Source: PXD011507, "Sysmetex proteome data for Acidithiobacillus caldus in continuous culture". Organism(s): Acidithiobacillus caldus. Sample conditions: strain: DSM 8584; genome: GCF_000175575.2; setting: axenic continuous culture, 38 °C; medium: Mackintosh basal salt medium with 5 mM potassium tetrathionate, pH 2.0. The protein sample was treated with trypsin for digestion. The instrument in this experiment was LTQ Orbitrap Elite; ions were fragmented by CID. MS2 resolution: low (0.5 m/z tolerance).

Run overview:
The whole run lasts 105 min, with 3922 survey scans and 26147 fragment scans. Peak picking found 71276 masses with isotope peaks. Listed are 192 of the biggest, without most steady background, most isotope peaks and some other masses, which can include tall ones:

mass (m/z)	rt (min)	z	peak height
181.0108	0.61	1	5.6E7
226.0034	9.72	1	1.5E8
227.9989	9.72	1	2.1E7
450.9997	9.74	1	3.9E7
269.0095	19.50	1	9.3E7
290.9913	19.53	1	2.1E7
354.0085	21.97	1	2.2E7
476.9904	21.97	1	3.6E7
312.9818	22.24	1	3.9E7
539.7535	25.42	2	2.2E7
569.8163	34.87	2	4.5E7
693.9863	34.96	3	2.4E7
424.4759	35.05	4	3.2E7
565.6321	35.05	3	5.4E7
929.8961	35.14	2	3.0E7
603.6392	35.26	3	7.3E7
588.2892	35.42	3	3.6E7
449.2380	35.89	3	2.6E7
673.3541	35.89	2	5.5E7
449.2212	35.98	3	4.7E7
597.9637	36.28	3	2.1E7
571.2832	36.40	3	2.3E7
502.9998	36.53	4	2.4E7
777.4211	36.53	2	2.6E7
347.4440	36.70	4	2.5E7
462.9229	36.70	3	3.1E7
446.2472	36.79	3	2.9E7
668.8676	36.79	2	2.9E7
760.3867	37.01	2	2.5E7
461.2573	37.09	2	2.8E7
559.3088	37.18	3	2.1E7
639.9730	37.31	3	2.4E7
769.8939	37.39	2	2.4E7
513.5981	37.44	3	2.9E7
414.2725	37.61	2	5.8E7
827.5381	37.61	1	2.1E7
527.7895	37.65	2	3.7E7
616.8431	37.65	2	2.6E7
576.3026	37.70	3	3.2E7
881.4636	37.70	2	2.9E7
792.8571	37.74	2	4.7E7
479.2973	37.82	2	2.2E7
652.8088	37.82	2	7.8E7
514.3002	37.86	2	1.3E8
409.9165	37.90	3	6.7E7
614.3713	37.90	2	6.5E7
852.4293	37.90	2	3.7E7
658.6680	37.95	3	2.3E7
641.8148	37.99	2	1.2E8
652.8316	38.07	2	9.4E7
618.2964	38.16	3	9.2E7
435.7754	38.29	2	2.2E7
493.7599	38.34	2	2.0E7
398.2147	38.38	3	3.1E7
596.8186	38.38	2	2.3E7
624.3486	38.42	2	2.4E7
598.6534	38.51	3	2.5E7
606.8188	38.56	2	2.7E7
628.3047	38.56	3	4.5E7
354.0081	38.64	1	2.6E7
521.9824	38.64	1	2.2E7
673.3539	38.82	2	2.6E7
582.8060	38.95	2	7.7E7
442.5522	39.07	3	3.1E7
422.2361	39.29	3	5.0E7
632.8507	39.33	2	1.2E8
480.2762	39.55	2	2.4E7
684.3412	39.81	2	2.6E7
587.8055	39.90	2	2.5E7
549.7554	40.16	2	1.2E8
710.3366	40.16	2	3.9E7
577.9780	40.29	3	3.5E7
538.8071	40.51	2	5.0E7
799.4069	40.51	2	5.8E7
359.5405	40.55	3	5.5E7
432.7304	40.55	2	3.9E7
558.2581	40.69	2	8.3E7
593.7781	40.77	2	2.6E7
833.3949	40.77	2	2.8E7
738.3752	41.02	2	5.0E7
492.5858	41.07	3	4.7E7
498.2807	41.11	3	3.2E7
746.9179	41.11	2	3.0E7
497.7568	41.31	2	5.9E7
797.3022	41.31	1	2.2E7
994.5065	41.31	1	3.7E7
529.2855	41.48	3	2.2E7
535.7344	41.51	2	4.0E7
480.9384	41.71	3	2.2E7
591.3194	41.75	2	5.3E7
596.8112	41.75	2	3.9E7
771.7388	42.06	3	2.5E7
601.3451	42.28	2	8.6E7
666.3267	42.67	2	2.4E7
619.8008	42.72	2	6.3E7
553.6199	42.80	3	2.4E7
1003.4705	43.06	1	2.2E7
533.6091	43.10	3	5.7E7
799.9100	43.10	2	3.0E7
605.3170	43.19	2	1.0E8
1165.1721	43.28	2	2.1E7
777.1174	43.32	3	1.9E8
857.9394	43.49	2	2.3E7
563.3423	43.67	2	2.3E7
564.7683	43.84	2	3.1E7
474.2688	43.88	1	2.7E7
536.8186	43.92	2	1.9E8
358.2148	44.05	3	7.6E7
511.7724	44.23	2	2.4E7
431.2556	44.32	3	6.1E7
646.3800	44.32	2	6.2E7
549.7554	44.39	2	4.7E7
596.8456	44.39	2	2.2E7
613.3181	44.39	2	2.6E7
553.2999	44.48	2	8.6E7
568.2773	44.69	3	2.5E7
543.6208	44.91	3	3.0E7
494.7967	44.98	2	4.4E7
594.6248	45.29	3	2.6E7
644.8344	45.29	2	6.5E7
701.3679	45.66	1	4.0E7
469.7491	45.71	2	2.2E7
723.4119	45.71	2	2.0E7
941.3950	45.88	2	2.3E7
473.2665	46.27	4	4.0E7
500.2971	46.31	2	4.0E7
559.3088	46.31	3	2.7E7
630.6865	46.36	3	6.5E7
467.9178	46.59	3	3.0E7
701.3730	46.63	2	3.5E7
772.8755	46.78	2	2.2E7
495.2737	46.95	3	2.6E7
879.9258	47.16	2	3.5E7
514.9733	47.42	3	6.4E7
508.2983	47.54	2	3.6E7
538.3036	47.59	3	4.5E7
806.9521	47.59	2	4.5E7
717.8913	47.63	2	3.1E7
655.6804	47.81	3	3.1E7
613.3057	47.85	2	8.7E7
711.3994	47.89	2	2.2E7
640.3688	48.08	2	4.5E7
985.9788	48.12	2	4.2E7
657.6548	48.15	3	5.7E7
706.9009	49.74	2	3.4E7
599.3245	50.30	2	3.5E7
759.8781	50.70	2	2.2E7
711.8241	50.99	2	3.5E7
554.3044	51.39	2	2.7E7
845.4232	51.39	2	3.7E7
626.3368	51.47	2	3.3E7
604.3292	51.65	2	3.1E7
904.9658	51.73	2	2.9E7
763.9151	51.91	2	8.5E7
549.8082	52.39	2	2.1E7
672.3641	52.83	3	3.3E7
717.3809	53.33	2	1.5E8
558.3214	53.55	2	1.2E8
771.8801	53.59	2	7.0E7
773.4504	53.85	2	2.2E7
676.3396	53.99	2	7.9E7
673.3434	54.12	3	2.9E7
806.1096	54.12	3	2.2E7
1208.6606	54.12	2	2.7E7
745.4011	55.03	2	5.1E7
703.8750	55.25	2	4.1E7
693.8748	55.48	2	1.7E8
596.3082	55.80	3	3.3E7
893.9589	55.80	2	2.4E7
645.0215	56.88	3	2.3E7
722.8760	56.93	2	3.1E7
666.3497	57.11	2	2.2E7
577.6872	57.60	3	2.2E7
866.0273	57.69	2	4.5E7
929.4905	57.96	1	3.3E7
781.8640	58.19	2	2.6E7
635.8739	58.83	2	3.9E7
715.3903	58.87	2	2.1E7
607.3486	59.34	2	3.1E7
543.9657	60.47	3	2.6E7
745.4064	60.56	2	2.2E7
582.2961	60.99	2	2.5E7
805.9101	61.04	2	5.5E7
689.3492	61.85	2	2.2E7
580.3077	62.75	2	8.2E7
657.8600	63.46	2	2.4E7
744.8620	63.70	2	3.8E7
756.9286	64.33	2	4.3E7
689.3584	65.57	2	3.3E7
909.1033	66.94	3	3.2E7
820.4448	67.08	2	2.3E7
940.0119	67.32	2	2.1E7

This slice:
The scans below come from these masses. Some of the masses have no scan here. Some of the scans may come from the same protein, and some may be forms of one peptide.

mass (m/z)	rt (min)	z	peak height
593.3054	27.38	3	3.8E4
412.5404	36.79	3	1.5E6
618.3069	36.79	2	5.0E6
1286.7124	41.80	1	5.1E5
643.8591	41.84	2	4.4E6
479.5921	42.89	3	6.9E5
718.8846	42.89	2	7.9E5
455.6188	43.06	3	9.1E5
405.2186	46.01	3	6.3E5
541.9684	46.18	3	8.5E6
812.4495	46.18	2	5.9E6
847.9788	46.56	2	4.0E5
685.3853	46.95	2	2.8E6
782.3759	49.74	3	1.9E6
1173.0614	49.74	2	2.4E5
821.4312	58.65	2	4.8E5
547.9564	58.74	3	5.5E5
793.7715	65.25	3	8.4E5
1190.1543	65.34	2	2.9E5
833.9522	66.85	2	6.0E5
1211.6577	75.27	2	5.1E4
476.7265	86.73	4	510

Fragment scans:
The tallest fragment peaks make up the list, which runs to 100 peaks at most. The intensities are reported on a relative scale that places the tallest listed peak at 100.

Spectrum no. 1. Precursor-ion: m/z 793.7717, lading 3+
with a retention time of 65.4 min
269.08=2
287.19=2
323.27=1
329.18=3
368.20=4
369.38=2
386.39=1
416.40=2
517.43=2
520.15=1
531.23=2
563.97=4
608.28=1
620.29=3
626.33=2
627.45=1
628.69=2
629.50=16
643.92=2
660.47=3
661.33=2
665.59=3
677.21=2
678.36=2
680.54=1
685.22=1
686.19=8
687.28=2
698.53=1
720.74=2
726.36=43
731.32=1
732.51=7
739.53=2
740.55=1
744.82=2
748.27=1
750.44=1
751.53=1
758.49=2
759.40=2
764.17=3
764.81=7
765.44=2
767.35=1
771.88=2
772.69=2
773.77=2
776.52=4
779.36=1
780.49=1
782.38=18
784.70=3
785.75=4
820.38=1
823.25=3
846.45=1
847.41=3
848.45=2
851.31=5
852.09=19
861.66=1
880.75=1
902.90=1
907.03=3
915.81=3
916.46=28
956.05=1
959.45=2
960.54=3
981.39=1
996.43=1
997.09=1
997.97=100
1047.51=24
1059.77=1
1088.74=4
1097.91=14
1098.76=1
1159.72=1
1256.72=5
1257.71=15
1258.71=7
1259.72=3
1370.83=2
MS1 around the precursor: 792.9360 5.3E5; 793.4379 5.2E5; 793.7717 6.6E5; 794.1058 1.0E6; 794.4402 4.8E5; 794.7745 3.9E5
Candidate: ANTVYEGEYLLGTSIARPLIAK (prob. 90%)
Assigned peaks:
y11++ 563.97
y12++ 620.29
y18+++ 665.59
y13++ 677.21
y20-H2O+++ 726.36
y14++ 758.49
y15++ 823.25
b8-NH3 847.41
b8-NH3 isotope 848.45
y17-H2O++ 907.03
y17++ 916.46
y18++ 997.97
y19++ 1047.51
y20-H2O++ 1088.74
y20++ 1097.91

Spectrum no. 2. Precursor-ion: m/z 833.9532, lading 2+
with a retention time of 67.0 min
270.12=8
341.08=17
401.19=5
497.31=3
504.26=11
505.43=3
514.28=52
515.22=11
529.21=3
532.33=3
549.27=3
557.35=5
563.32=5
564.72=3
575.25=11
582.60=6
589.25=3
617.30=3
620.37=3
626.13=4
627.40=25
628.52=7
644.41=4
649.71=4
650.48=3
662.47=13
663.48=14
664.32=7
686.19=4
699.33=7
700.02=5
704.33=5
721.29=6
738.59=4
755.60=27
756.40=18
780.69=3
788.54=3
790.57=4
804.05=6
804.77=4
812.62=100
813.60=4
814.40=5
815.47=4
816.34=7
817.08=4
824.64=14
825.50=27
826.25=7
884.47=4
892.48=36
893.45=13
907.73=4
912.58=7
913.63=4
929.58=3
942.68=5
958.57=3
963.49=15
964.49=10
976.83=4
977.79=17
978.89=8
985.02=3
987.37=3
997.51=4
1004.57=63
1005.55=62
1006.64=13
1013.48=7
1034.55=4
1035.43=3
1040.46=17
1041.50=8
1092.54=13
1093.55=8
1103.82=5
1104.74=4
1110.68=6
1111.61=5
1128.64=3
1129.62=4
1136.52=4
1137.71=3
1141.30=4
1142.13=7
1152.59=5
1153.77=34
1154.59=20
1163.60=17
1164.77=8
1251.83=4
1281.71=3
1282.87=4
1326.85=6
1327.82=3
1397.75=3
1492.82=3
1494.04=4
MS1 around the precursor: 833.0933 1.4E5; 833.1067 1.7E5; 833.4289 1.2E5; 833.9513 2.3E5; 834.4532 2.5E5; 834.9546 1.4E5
Candidate: (+43.01)-LLAYAEAHQIPIER (prob. 70%); or anything else (prob. 30%)
Assigned peaks:
b2 270.12
b3 341.08
y4-NH3 497.31
b4 504.26
b4 isotope 505.43
y4 514.28
y4 isotope 515.22
b5-H2O 557.35
b5 575.25
y5 627.40
y5 isotope 628.52
y12++ 699.33
b6 704.33
y6 or y13++ 755.60
a8 884.47
y7 892.48
y7 isotope 893.45
b8 912.58
b8 isotope 913.63
y8 963.49
y8 isotope 964.49
b9 1040.46
b9 isotope 1041.50
y9 1092.54
y9 isotope 1093.55
b10-NH3 1136.52
b10-NH3 isotope 1137.71
b10 1153.77
b10 isotope 1154.59
y10 1163.60
y10 isotope 1164.77
y12 1397.75

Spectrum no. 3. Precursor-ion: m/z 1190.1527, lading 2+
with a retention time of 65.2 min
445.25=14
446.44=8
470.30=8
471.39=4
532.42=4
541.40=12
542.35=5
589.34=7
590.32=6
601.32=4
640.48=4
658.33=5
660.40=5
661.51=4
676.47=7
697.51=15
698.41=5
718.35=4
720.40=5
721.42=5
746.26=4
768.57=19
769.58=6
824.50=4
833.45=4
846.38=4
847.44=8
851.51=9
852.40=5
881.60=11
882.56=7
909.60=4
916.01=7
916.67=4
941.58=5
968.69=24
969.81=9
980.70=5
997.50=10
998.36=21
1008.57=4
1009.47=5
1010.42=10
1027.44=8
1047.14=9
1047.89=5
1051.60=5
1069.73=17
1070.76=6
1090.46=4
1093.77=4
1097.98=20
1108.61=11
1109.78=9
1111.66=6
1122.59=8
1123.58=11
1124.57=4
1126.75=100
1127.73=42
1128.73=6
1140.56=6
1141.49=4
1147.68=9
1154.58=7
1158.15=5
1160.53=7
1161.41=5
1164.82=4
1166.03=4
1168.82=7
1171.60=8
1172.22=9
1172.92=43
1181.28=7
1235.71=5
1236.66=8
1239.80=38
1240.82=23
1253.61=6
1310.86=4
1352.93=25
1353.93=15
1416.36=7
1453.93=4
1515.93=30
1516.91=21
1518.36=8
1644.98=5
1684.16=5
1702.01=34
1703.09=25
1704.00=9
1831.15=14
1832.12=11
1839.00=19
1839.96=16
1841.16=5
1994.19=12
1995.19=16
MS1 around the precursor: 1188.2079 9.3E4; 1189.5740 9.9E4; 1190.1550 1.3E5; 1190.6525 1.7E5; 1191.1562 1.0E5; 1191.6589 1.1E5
The same neutral mass as scan 1, in a different charge state and at about the same time. The peaks in common include scan 1's y18++, y19++ and y20++.
Candidate: ANTVYEGEYLLGTSIARPLIAK (prob. 99%)
Assigned peaks:
b5-NH3 532.42
y5 541.40
y5 isotope 542.35
b6-H2O 660.40
y6 697.51
y6 isotope 698.41
b7-NH3 718.35
y7 768.57
y7 isotope 769.58
b8-H2O 846.38
b8-NH3 847.44
y16++ 851.51
y8 881.60
y8 isotope 882.56
y9 968.69
y9 isotope 969.81
y18++ 997.50
b9-H2O 1009.47
b9-NH3 1010.42
b9 1027.44
y19++ 1047.14
y10 1069.73
y10 isotope 1070.76
y20++ 1097.98
b10-H2O 1122.59
b10-NH3 1123.58
b10-NH3 isotope 1124.57
y11 1126.75
y11 isotope 1127.73
b10 1140.56
b10 isotope 1141.49
parent-H2O++ 1181.28
b11-H2O 1235.71
b11-NH3 1236.66
y12 1239.80
y12 isotope 1240.82
b11 1253.61
y13 1352.93
y13 isotope 1353.93
y14 1515.93
y14 isotope 1516.91
y15 1644.98
y16 1702.01
y16 isotope 1703.09
y17 1831.15
y17 isotope 1832.12
b17 1839.00
b17 isotope 1839.96
y18 1994.19
y18 isotope 1995.19

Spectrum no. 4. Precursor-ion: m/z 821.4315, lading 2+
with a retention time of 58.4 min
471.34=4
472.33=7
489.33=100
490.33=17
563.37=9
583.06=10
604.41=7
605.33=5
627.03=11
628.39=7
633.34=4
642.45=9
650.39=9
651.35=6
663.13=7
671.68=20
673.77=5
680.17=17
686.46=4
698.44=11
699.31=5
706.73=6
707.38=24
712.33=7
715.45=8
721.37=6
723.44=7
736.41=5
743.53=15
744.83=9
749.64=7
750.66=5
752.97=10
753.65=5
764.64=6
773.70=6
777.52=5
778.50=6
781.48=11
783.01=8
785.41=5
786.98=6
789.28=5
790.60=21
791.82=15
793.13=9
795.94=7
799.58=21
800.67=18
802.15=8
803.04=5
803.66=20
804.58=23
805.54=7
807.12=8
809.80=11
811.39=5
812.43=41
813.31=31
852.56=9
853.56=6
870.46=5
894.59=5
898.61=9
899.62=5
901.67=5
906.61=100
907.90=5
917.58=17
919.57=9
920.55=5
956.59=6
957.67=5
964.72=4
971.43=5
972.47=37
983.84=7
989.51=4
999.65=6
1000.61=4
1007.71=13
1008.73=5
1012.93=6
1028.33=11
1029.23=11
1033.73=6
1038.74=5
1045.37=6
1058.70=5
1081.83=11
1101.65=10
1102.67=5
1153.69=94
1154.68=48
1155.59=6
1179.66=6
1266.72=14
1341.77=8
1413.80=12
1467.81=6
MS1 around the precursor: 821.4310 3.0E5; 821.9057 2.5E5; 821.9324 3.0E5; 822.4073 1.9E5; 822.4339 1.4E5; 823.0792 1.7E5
Candidate: VIAPWREWDLNSR (prob. 99%)
Assigned peaks:
y4-H2O 471.34
y4-NH3 472.33
y4 489.33
y4 isotope 490.33
y5 604.41
y10++ 680.17
y11++ 715.45
b6 723.44
y6 790.60
parent-H2O++ 812.43
b7 852.56
b7 isotope 853.56
y7 919.57
y7 isotope 920.55
b8 1038.74
b9 1153.69
b9 isotope 1154.68
b10 1266.72
y10-NH3 1341.77
b12 1467.81

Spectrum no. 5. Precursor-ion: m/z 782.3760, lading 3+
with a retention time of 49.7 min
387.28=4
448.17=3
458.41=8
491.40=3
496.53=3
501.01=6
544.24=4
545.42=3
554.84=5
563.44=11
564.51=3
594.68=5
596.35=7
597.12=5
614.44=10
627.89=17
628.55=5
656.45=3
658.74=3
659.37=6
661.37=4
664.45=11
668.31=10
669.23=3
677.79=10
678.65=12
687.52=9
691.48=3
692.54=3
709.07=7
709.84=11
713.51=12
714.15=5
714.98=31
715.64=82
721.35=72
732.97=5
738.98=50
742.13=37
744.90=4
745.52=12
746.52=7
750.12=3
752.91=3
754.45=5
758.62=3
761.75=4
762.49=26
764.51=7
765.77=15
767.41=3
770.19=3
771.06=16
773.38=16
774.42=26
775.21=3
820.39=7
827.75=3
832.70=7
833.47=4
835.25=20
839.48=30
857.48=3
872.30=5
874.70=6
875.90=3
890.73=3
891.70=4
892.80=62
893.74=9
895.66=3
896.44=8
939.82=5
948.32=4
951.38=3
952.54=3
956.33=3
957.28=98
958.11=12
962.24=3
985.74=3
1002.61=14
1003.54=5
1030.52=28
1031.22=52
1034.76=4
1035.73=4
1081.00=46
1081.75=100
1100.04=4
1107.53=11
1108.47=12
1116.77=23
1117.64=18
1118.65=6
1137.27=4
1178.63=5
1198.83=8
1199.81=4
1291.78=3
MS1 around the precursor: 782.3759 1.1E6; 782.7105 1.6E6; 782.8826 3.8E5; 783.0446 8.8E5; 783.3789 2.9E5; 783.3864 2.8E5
Candidate: IATFEDDAGAYRQQDAEGFIK (prob. 99%)
Assigned peaks:
y10++ 596.35
y6 664.45
y11++ 677.79
y18+++ 687.52
y12++ 713.51
y19+++ 721.35
y13++ 742.13
y7-NH3 762.49
b7-H2O 774.42
y15++ 835.25
y16++ 892.80
y17++ 957.28
y18++ 1030.52
y19++ 1081.00
y20-H2O++ 1107.53
y20++ 1116.77

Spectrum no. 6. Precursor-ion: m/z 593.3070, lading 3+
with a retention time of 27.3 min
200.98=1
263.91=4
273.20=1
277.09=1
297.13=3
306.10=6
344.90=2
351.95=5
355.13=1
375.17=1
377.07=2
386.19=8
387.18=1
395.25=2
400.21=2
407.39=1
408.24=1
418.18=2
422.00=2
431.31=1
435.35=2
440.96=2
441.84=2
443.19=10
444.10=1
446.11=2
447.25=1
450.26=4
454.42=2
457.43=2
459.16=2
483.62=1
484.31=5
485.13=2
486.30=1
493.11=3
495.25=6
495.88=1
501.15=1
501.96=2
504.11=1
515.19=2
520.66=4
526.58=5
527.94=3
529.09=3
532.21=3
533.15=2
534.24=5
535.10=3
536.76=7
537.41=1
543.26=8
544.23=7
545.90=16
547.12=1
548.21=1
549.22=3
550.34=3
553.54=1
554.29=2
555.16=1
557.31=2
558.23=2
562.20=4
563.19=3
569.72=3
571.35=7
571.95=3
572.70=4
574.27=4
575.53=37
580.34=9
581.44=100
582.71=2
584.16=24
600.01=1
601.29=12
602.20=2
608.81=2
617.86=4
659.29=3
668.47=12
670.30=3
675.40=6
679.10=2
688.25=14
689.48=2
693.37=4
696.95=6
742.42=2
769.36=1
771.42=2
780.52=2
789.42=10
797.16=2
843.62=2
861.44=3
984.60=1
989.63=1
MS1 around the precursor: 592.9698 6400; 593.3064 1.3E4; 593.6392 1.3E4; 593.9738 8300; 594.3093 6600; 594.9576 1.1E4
Candidate: EAPRPAAPAQTSGTGPGGR (prob. 99%)
Assigned peaks:
y4 386.19
y4 isotope 387.18
y9++ 395.25
y5 443.19
y5 isotope 444.10
y12++ 543.26
b11++ 545.90
b12-H2O++ 580.34
y7-NH3 584.16
y7 601.29
y7 isotope 602.20
b13++ 617.86
b14++ 668.47
y8-H2O 670.30
y8 688.25
b7 693.37
b15++ 696.95
y9 or y17++ 789.42
b9 861.44

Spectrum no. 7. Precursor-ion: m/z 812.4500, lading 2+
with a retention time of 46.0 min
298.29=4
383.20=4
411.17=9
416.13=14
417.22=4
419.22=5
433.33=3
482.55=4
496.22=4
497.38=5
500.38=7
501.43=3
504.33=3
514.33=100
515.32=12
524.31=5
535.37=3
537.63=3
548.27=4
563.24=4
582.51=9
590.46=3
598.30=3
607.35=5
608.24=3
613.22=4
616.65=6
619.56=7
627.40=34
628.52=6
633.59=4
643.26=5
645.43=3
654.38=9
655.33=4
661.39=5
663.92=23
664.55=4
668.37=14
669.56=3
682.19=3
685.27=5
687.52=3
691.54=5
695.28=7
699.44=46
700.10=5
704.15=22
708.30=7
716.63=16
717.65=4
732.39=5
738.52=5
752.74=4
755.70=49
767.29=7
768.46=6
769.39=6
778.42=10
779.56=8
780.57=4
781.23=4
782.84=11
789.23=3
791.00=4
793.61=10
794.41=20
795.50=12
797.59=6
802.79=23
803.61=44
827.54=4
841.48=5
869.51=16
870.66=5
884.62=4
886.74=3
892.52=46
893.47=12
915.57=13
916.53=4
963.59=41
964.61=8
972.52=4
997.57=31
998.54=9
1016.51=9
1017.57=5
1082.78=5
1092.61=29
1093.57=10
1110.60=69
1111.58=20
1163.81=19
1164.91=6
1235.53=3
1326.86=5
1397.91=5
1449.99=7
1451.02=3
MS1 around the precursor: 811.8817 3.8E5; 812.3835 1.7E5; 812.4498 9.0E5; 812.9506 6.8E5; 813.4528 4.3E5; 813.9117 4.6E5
Candidate: LLAYAEAHQIPIER (prob. 99%)
Assigned peaks:
b3 298.29
a4 433.33
y4-NH3 497.38
a5 504.33
y4 514.33
y4 isotope 515.32
y10++ 582.51
y5 627.40
y5 isotope 628.52
b6 661.39
y11++ 663.92
y12++ 699.44
b7 732.39
y6-NH3 738.52
y13++ or y6 755.70
parent-H2O++ 803.61
a8 841.48
b8 869.51
b8 isotope 870.66
y7 892.52
y7 isotope 893.47
y8 963.59
y8 isotope 964.61
b9 997.57
b9 isotope 998.54
y9 1092.61
b10 1110.60
b10 isotope 1111.58
y10 1163.81
y10 isotope 1164.91

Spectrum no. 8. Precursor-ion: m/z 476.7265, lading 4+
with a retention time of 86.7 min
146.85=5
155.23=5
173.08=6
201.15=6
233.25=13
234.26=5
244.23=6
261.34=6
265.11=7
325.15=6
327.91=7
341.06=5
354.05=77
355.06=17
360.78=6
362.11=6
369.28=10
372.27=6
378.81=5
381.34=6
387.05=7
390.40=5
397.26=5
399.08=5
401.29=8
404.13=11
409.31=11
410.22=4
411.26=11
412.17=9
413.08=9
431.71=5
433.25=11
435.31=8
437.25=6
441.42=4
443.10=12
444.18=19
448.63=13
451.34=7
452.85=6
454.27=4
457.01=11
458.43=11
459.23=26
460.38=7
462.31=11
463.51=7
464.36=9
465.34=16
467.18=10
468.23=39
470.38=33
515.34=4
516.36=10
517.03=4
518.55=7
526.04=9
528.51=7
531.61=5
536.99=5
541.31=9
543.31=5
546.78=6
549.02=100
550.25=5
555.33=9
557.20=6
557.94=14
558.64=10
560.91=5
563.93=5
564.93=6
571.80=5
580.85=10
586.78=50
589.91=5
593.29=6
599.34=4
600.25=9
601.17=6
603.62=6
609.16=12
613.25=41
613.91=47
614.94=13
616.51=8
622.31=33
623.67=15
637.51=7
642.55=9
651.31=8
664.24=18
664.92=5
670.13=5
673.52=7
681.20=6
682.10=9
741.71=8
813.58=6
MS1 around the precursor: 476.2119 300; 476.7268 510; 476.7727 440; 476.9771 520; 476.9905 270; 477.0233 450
Candidate: no confident match

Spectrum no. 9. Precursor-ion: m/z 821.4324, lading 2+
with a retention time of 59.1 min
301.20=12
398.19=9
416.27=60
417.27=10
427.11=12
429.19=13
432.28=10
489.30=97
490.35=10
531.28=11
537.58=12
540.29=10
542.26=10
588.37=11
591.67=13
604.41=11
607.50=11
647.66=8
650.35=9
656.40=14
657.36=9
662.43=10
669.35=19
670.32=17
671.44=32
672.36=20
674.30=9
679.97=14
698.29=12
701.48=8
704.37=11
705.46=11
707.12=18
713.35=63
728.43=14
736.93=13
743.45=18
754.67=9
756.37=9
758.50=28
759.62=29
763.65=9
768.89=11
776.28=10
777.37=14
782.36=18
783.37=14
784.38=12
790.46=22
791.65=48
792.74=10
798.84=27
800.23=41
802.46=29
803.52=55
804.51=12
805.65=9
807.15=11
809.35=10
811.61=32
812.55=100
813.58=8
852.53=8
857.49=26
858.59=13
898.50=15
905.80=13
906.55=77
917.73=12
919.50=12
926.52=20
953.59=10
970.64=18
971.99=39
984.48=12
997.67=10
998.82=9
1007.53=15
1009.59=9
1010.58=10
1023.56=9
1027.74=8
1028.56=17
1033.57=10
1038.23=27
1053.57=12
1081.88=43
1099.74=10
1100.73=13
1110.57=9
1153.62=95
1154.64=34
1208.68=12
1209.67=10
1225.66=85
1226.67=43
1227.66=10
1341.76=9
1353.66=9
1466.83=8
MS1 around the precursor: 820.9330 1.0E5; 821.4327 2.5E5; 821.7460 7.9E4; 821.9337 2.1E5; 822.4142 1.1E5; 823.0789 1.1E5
Same precursor as scan 4. Shared peaks include scan 4's b7, b9, y4, y5, y6, y7 and y10++.
Candidate: VIAPWREWDLNSR (prob. 90%)
Assigned peaks:
y4 489.30
y4 isotope 490.35
y5 604.41
y10++ 679.97
b6-H2O 705.46
y6 790.46
parent-H2O++ 812.55
b7 852.53
y7 919.50
b9 1153.62
b9 isotope 1154.64

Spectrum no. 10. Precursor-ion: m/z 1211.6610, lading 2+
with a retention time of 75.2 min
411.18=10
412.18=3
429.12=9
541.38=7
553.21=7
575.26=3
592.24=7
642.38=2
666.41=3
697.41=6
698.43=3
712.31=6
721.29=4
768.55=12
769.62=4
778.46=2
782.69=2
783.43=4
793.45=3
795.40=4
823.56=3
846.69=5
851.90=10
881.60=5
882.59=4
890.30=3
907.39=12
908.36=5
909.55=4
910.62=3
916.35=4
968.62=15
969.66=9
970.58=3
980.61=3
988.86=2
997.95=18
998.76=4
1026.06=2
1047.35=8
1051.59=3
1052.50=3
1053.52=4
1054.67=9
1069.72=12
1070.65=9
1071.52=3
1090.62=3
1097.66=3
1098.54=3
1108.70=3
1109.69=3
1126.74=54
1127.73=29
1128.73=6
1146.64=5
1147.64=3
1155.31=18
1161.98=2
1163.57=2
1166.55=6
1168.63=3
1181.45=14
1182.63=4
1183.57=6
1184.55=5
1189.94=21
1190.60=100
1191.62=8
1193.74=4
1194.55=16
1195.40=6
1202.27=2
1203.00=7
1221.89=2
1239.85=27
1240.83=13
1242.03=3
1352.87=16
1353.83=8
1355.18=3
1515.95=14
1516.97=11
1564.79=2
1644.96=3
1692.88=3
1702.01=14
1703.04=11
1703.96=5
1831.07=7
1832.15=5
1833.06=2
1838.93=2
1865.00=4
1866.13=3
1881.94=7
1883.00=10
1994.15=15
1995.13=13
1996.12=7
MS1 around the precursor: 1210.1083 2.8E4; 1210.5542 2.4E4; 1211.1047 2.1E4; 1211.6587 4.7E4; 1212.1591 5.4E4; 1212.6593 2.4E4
Compared with scan 3, the neutral mass is about 43.02 Da heavier. Recurring here: that scan's y14, y15, y16, y16++, y17, y18, y18++ and y20++. Shifted by that mass: that scan's b10 to 1183.57, b17 to 1881.94.
Candidate: (+43.01)-ANTVYEGEYLLGTSIARPLIAK (prob. 75%); or anything else (prob. 25%)
Assigned peaks:
b4-H2O 411.18
b4 429.12
y5 541.38
b5-NH3 575.26
b5 592.24
y6 697.41
y6 isotope 698.43
b6 721.29
y7 768.55
y7 isotope 769.62
b7 778.46
y16++ 851.90
y8 881.60
y8 isotope 882.59
b8-NH3 890.30
b8 907.39
b8 isotope 908.36
y9 968.62
y9 isotope 969.66
y18++ 997.95
b9-H2O 1052.50
b9-NH3 1053.52
y10 1069.72
y10 isotope 1070.65
y20++ 1097.66
y11-H2O 1108.70
y11 1126.74
y11 isotope 1127.73
b10-NH3 1166.55
b10 1183.57
b10 isotope 1184.55
y12-H2O 1221.89
y12 1239.85
y12 isotope 1240.83
y13 1352.87
y13 isotope 1353.83
y14 1515.95
y14 isotope 1516.97
y15 1644.96
y16 1702.01
y16 isotope 1703.04
y17 1831.07
y17 isotope 1832.15
b17-NH3 1865.00
b17-NH3 isotope 1866.13
b17 1881.94
b17 isotope 1883.00
y18 1994.15
y18 isotope 1995.13

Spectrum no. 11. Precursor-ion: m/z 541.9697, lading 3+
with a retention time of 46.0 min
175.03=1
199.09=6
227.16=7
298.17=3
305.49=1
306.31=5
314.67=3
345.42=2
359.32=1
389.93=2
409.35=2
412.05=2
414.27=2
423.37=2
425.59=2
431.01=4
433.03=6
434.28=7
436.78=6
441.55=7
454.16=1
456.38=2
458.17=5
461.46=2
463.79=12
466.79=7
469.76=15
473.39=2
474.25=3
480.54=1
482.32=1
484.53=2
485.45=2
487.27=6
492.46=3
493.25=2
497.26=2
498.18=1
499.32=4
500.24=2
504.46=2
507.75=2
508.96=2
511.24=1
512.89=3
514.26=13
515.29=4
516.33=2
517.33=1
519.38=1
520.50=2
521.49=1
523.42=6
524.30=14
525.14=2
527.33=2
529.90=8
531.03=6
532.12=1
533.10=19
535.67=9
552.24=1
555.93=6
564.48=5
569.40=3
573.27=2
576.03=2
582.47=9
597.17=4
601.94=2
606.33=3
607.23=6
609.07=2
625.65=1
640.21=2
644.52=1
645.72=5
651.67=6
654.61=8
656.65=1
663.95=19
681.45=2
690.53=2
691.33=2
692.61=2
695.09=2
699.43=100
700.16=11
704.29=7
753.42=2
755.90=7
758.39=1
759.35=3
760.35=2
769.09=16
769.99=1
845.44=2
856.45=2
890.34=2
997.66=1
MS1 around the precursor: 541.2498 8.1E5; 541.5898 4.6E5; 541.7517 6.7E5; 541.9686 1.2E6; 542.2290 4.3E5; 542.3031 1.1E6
Same neutral mass as scan 7, at another charge and at about the same time. Shared peaks include scan 7's b3, y4, y10++, y11++ and y12++.
Candidate: LLAYAEAHQIPIER (prob. 99%)
Assigned peaks:
b2 227.16
b3 298.17
b9++ 499.32
y4 514.26
y4 isotope 515.29
b10++ 555.93
y10++ 582.47
y11++ 663.95
y12++ 699.43
y13++ 755.90

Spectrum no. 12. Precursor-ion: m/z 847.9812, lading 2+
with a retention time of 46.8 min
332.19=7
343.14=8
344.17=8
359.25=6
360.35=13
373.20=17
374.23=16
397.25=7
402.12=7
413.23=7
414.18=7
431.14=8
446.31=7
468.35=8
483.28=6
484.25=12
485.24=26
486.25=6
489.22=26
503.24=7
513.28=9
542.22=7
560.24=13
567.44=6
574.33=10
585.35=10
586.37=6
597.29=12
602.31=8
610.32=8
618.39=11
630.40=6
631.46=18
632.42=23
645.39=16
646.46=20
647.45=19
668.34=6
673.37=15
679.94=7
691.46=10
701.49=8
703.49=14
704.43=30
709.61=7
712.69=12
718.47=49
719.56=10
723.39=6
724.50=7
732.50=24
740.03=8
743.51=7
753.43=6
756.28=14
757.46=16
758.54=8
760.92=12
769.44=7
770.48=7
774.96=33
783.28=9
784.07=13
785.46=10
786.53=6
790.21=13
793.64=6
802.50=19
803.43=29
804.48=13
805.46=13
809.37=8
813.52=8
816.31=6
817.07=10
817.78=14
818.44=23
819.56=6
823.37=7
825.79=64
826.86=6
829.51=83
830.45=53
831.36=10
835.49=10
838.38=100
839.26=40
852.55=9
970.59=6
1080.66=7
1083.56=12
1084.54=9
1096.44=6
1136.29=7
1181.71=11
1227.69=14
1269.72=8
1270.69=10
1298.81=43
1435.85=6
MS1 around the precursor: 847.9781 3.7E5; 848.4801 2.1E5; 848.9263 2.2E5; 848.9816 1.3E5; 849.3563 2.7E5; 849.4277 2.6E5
Candidate: ALESITLDREVAHLK (prob. 99%)
Assigned peaks:
a4 373.20
y3 397.25
y4 468.35
y8++ 484.25
y5 567.44
b6-H2O 597.29
y12++ 691.46
b13++ 718.47
b14++ 774.96
y7-NH3 835.49
y7 852.55
y9 1080.66
y10 1181.71
b11 1227.69
b12 1298.81
b13 1435.85

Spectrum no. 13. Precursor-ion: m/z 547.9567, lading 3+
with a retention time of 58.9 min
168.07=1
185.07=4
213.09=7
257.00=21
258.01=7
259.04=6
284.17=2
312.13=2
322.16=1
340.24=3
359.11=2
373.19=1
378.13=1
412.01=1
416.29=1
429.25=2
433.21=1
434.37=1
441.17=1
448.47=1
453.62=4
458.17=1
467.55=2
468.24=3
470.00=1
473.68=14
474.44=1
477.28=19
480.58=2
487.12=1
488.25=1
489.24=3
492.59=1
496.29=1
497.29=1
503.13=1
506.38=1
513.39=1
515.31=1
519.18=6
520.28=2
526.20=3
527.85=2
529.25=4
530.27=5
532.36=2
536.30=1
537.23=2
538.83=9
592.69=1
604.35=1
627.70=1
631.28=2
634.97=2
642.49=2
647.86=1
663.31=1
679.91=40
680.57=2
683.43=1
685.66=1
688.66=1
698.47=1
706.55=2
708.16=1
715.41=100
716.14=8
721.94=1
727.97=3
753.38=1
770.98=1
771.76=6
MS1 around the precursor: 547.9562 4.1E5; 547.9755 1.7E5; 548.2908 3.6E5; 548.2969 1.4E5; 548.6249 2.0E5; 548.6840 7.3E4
The same neutral mass as scan 4, in a different charge state. The peaks in common include that scan's y4, y10++ and y11++.
Candidate: VIAPWREWDLNSR (prob. 95%)
Assigned peaks:
a2 185.07
b2 213.09
y11+++ 477.28
y4 489.24
y8-H2O++ 529.25
y10++ 679.91
y11++ 715.41
y12++ 771.76

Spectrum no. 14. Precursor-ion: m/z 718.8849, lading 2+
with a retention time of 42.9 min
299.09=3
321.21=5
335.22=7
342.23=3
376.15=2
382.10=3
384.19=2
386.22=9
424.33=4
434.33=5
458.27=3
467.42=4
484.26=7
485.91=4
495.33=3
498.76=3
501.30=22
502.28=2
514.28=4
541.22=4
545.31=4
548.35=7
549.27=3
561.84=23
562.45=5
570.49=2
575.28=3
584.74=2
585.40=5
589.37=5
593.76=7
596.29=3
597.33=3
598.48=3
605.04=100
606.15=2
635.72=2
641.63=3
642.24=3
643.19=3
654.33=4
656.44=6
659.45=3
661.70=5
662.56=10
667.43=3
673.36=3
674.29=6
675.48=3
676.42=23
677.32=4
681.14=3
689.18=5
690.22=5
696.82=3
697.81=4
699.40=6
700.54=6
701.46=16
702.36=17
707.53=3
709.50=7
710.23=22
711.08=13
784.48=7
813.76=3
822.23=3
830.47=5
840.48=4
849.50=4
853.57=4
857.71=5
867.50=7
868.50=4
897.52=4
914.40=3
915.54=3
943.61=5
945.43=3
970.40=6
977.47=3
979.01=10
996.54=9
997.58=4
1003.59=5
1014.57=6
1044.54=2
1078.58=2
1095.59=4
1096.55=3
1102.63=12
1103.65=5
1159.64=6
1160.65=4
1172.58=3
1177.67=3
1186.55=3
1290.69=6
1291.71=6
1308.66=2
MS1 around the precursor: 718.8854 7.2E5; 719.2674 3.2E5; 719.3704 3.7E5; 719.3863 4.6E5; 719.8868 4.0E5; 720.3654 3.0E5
Candidate: LDIVENRYVGMK (prob. 99%)
Assigned peaks:
y3 335.22
b3 342.23
y5 597.33
y10++ 605.04
y11++ 662.56
b6-NH3 667.43
parent-H2O++ 710.23
b7 840.48
y7 867.50
y7 isotope 868.50
y8 996.54
y8 isotope 997.58
b8 1003.59
y9-NH3 1078.58
y9 1095.59
y9 isotope 1096.55
b9 1102.63
b9 isotope 1103.65
b10 1159.64
b10 isotope 1160.65
b11 1290.69
b11 isotope 1291.71

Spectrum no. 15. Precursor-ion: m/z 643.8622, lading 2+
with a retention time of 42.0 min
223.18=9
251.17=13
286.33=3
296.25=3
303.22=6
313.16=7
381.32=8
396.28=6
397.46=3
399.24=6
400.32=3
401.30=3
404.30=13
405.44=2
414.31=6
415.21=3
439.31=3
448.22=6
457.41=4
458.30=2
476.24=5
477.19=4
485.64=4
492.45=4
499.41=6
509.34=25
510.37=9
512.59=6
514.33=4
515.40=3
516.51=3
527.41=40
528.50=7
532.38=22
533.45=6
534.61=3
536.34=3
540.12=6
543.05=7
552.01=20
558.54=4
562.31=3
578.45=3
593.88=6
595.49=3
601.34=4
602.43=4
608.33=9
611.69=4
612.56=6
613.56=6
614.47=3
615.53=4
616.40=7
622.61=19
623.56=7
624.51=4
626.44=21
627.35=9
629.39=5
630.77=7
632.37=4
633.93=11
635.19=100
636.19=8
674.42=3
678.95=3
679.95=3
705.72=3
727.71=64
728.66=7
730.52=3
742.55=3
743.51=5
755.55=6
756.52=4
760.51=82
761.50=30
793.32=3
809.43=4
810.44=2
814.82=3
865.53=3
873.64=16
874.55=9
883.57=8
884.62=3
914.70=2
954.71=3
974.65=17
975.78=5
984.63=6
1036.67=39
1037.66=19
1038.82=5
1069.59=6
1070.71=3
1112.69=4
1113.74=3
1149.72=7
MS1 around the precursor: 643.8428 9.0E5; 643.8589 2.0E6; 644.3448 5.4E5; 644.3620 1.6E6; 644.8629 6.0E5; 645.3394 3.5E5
Candidate: ALQTLIDQTQR (prob. 99%)
Assigned peaks:
b3-NH3 296.25
y2 303.22
b4-H2O 396.28
y3 404.30
y3 isotope 405.44
b4 414.31
b5-H2O 509.34
y4-H2O 514.33
b5 527.41
b5 isotope 528.50
y4 532.38
y4 isotope 533.45
y9++ 552.01
y10++ 608.33
b6-H2O 622.61
b6-H2O isotope 623.56
y5-H2O 629.39
parent-H2O++ 635.19
y6-H2O 742.55
b7 755.55
b7 isotope 756.52
y6 760.51
y6 isotope 761.50
b8-H2O 865.53
y7 873.64
y7 isotope 874.55
b8 883.57
b8 isotope 884.62
y8 974.65
y8 isotope 975.78
b9 984.63
b10 1112.69
b10 isotope 1113.74

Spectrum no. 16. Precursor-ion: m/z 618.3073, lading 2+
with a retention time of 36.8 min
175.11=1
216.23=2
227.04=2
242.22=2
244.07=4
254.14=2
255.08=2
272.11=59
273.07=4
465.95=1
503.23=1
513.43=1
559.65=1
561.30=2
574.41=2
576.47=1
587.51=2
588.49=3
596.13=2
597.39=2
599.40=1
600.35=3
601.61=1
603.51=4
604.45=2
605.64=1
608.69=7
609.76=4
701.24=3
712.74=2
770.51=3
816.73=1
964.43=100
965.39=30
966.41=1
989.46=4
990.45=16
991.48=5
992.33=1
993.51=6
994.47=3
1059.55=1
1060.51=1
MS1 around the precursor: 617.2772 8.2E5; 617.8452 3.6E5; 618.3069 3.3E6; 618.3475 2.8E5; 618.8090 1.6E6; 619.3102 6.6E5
Candidate: RSEESLFDPR (prob. 85%); or anything else (prob. 15%)
Assigned peaks:
y1 175.11
b2-NH3 227.04
b2 244.07
y2-H2O 254.14
y2-NH3 255.08
y2 272.11
a5 561.30
b8 964.43
b8 isotope 965.39

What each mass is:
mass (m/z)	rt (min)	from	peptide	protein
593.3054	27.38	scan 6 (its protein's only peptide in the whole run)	EAPRPAAPAQTSGTGPGGR	tRNA threonylcarbamoyladenosine dehydratase (A0A1E7YTH7) (rests on one peptide)
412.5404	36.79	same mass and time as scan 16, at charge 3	RSEESLFDPR	argG
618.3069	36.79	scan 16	RSEESLFDPR	argG
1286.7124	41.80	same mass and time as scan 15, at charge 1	ALQTLIDQTQR	argG
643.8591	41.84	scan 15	ALQTLIDQTQR	argG
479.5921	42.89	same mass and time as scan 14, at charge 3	LDIVENRYVGMK	argG
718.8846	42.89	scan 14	LDIVENRYVGMK	argG
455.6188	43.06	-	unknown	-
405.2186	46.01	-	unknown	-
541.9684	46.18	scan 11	LLAYAEAHQIPIER	argG
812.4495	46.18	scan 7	LLAYAEAHQIPIER	argG
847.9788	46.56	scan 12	ALESITLDREVAHLK	argG
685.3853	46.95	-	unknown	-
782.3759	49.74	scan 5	IATFEDDAGAYRQQDAEGFIK	argG
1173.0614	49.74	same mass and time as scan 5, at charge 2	IATFEDDAGAYRQQDAEGFIK	argG
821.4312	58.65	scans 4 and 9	VIAPWREWDLNSR	argG
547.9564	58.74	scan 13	VIAPWREWDLNSR	argG
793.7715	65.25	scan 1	ANTVYEGEYLLGTSIARPLIAK	argG
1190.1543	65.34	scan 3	ANTVYEGEYLLGTSIARPLIAK	argG
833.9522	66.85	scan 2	(+43.01)-LLAYAEAHQIPIER (uncertain)	argG, if the peptide is right
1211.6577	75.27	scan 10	(+43.01)-ANTVYEGEYLLGTSIARPLIAK (uncertain)	argG, if the peptide is right
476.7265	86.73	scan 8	unknown	-

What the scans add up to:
- Scans 1, 3, 4, 5, 7, 9, 11, 12, 13, 14, 15 and 16: 8 peptides of Argininosuccinate synthase (argG, A0A1E7YSB2). These scans cover residues 78-99, 140-152, 155-168, 257-268, 287-301, 324-334 and 355-385 of its 399 residues. Scans 2 and 10 may belong here too.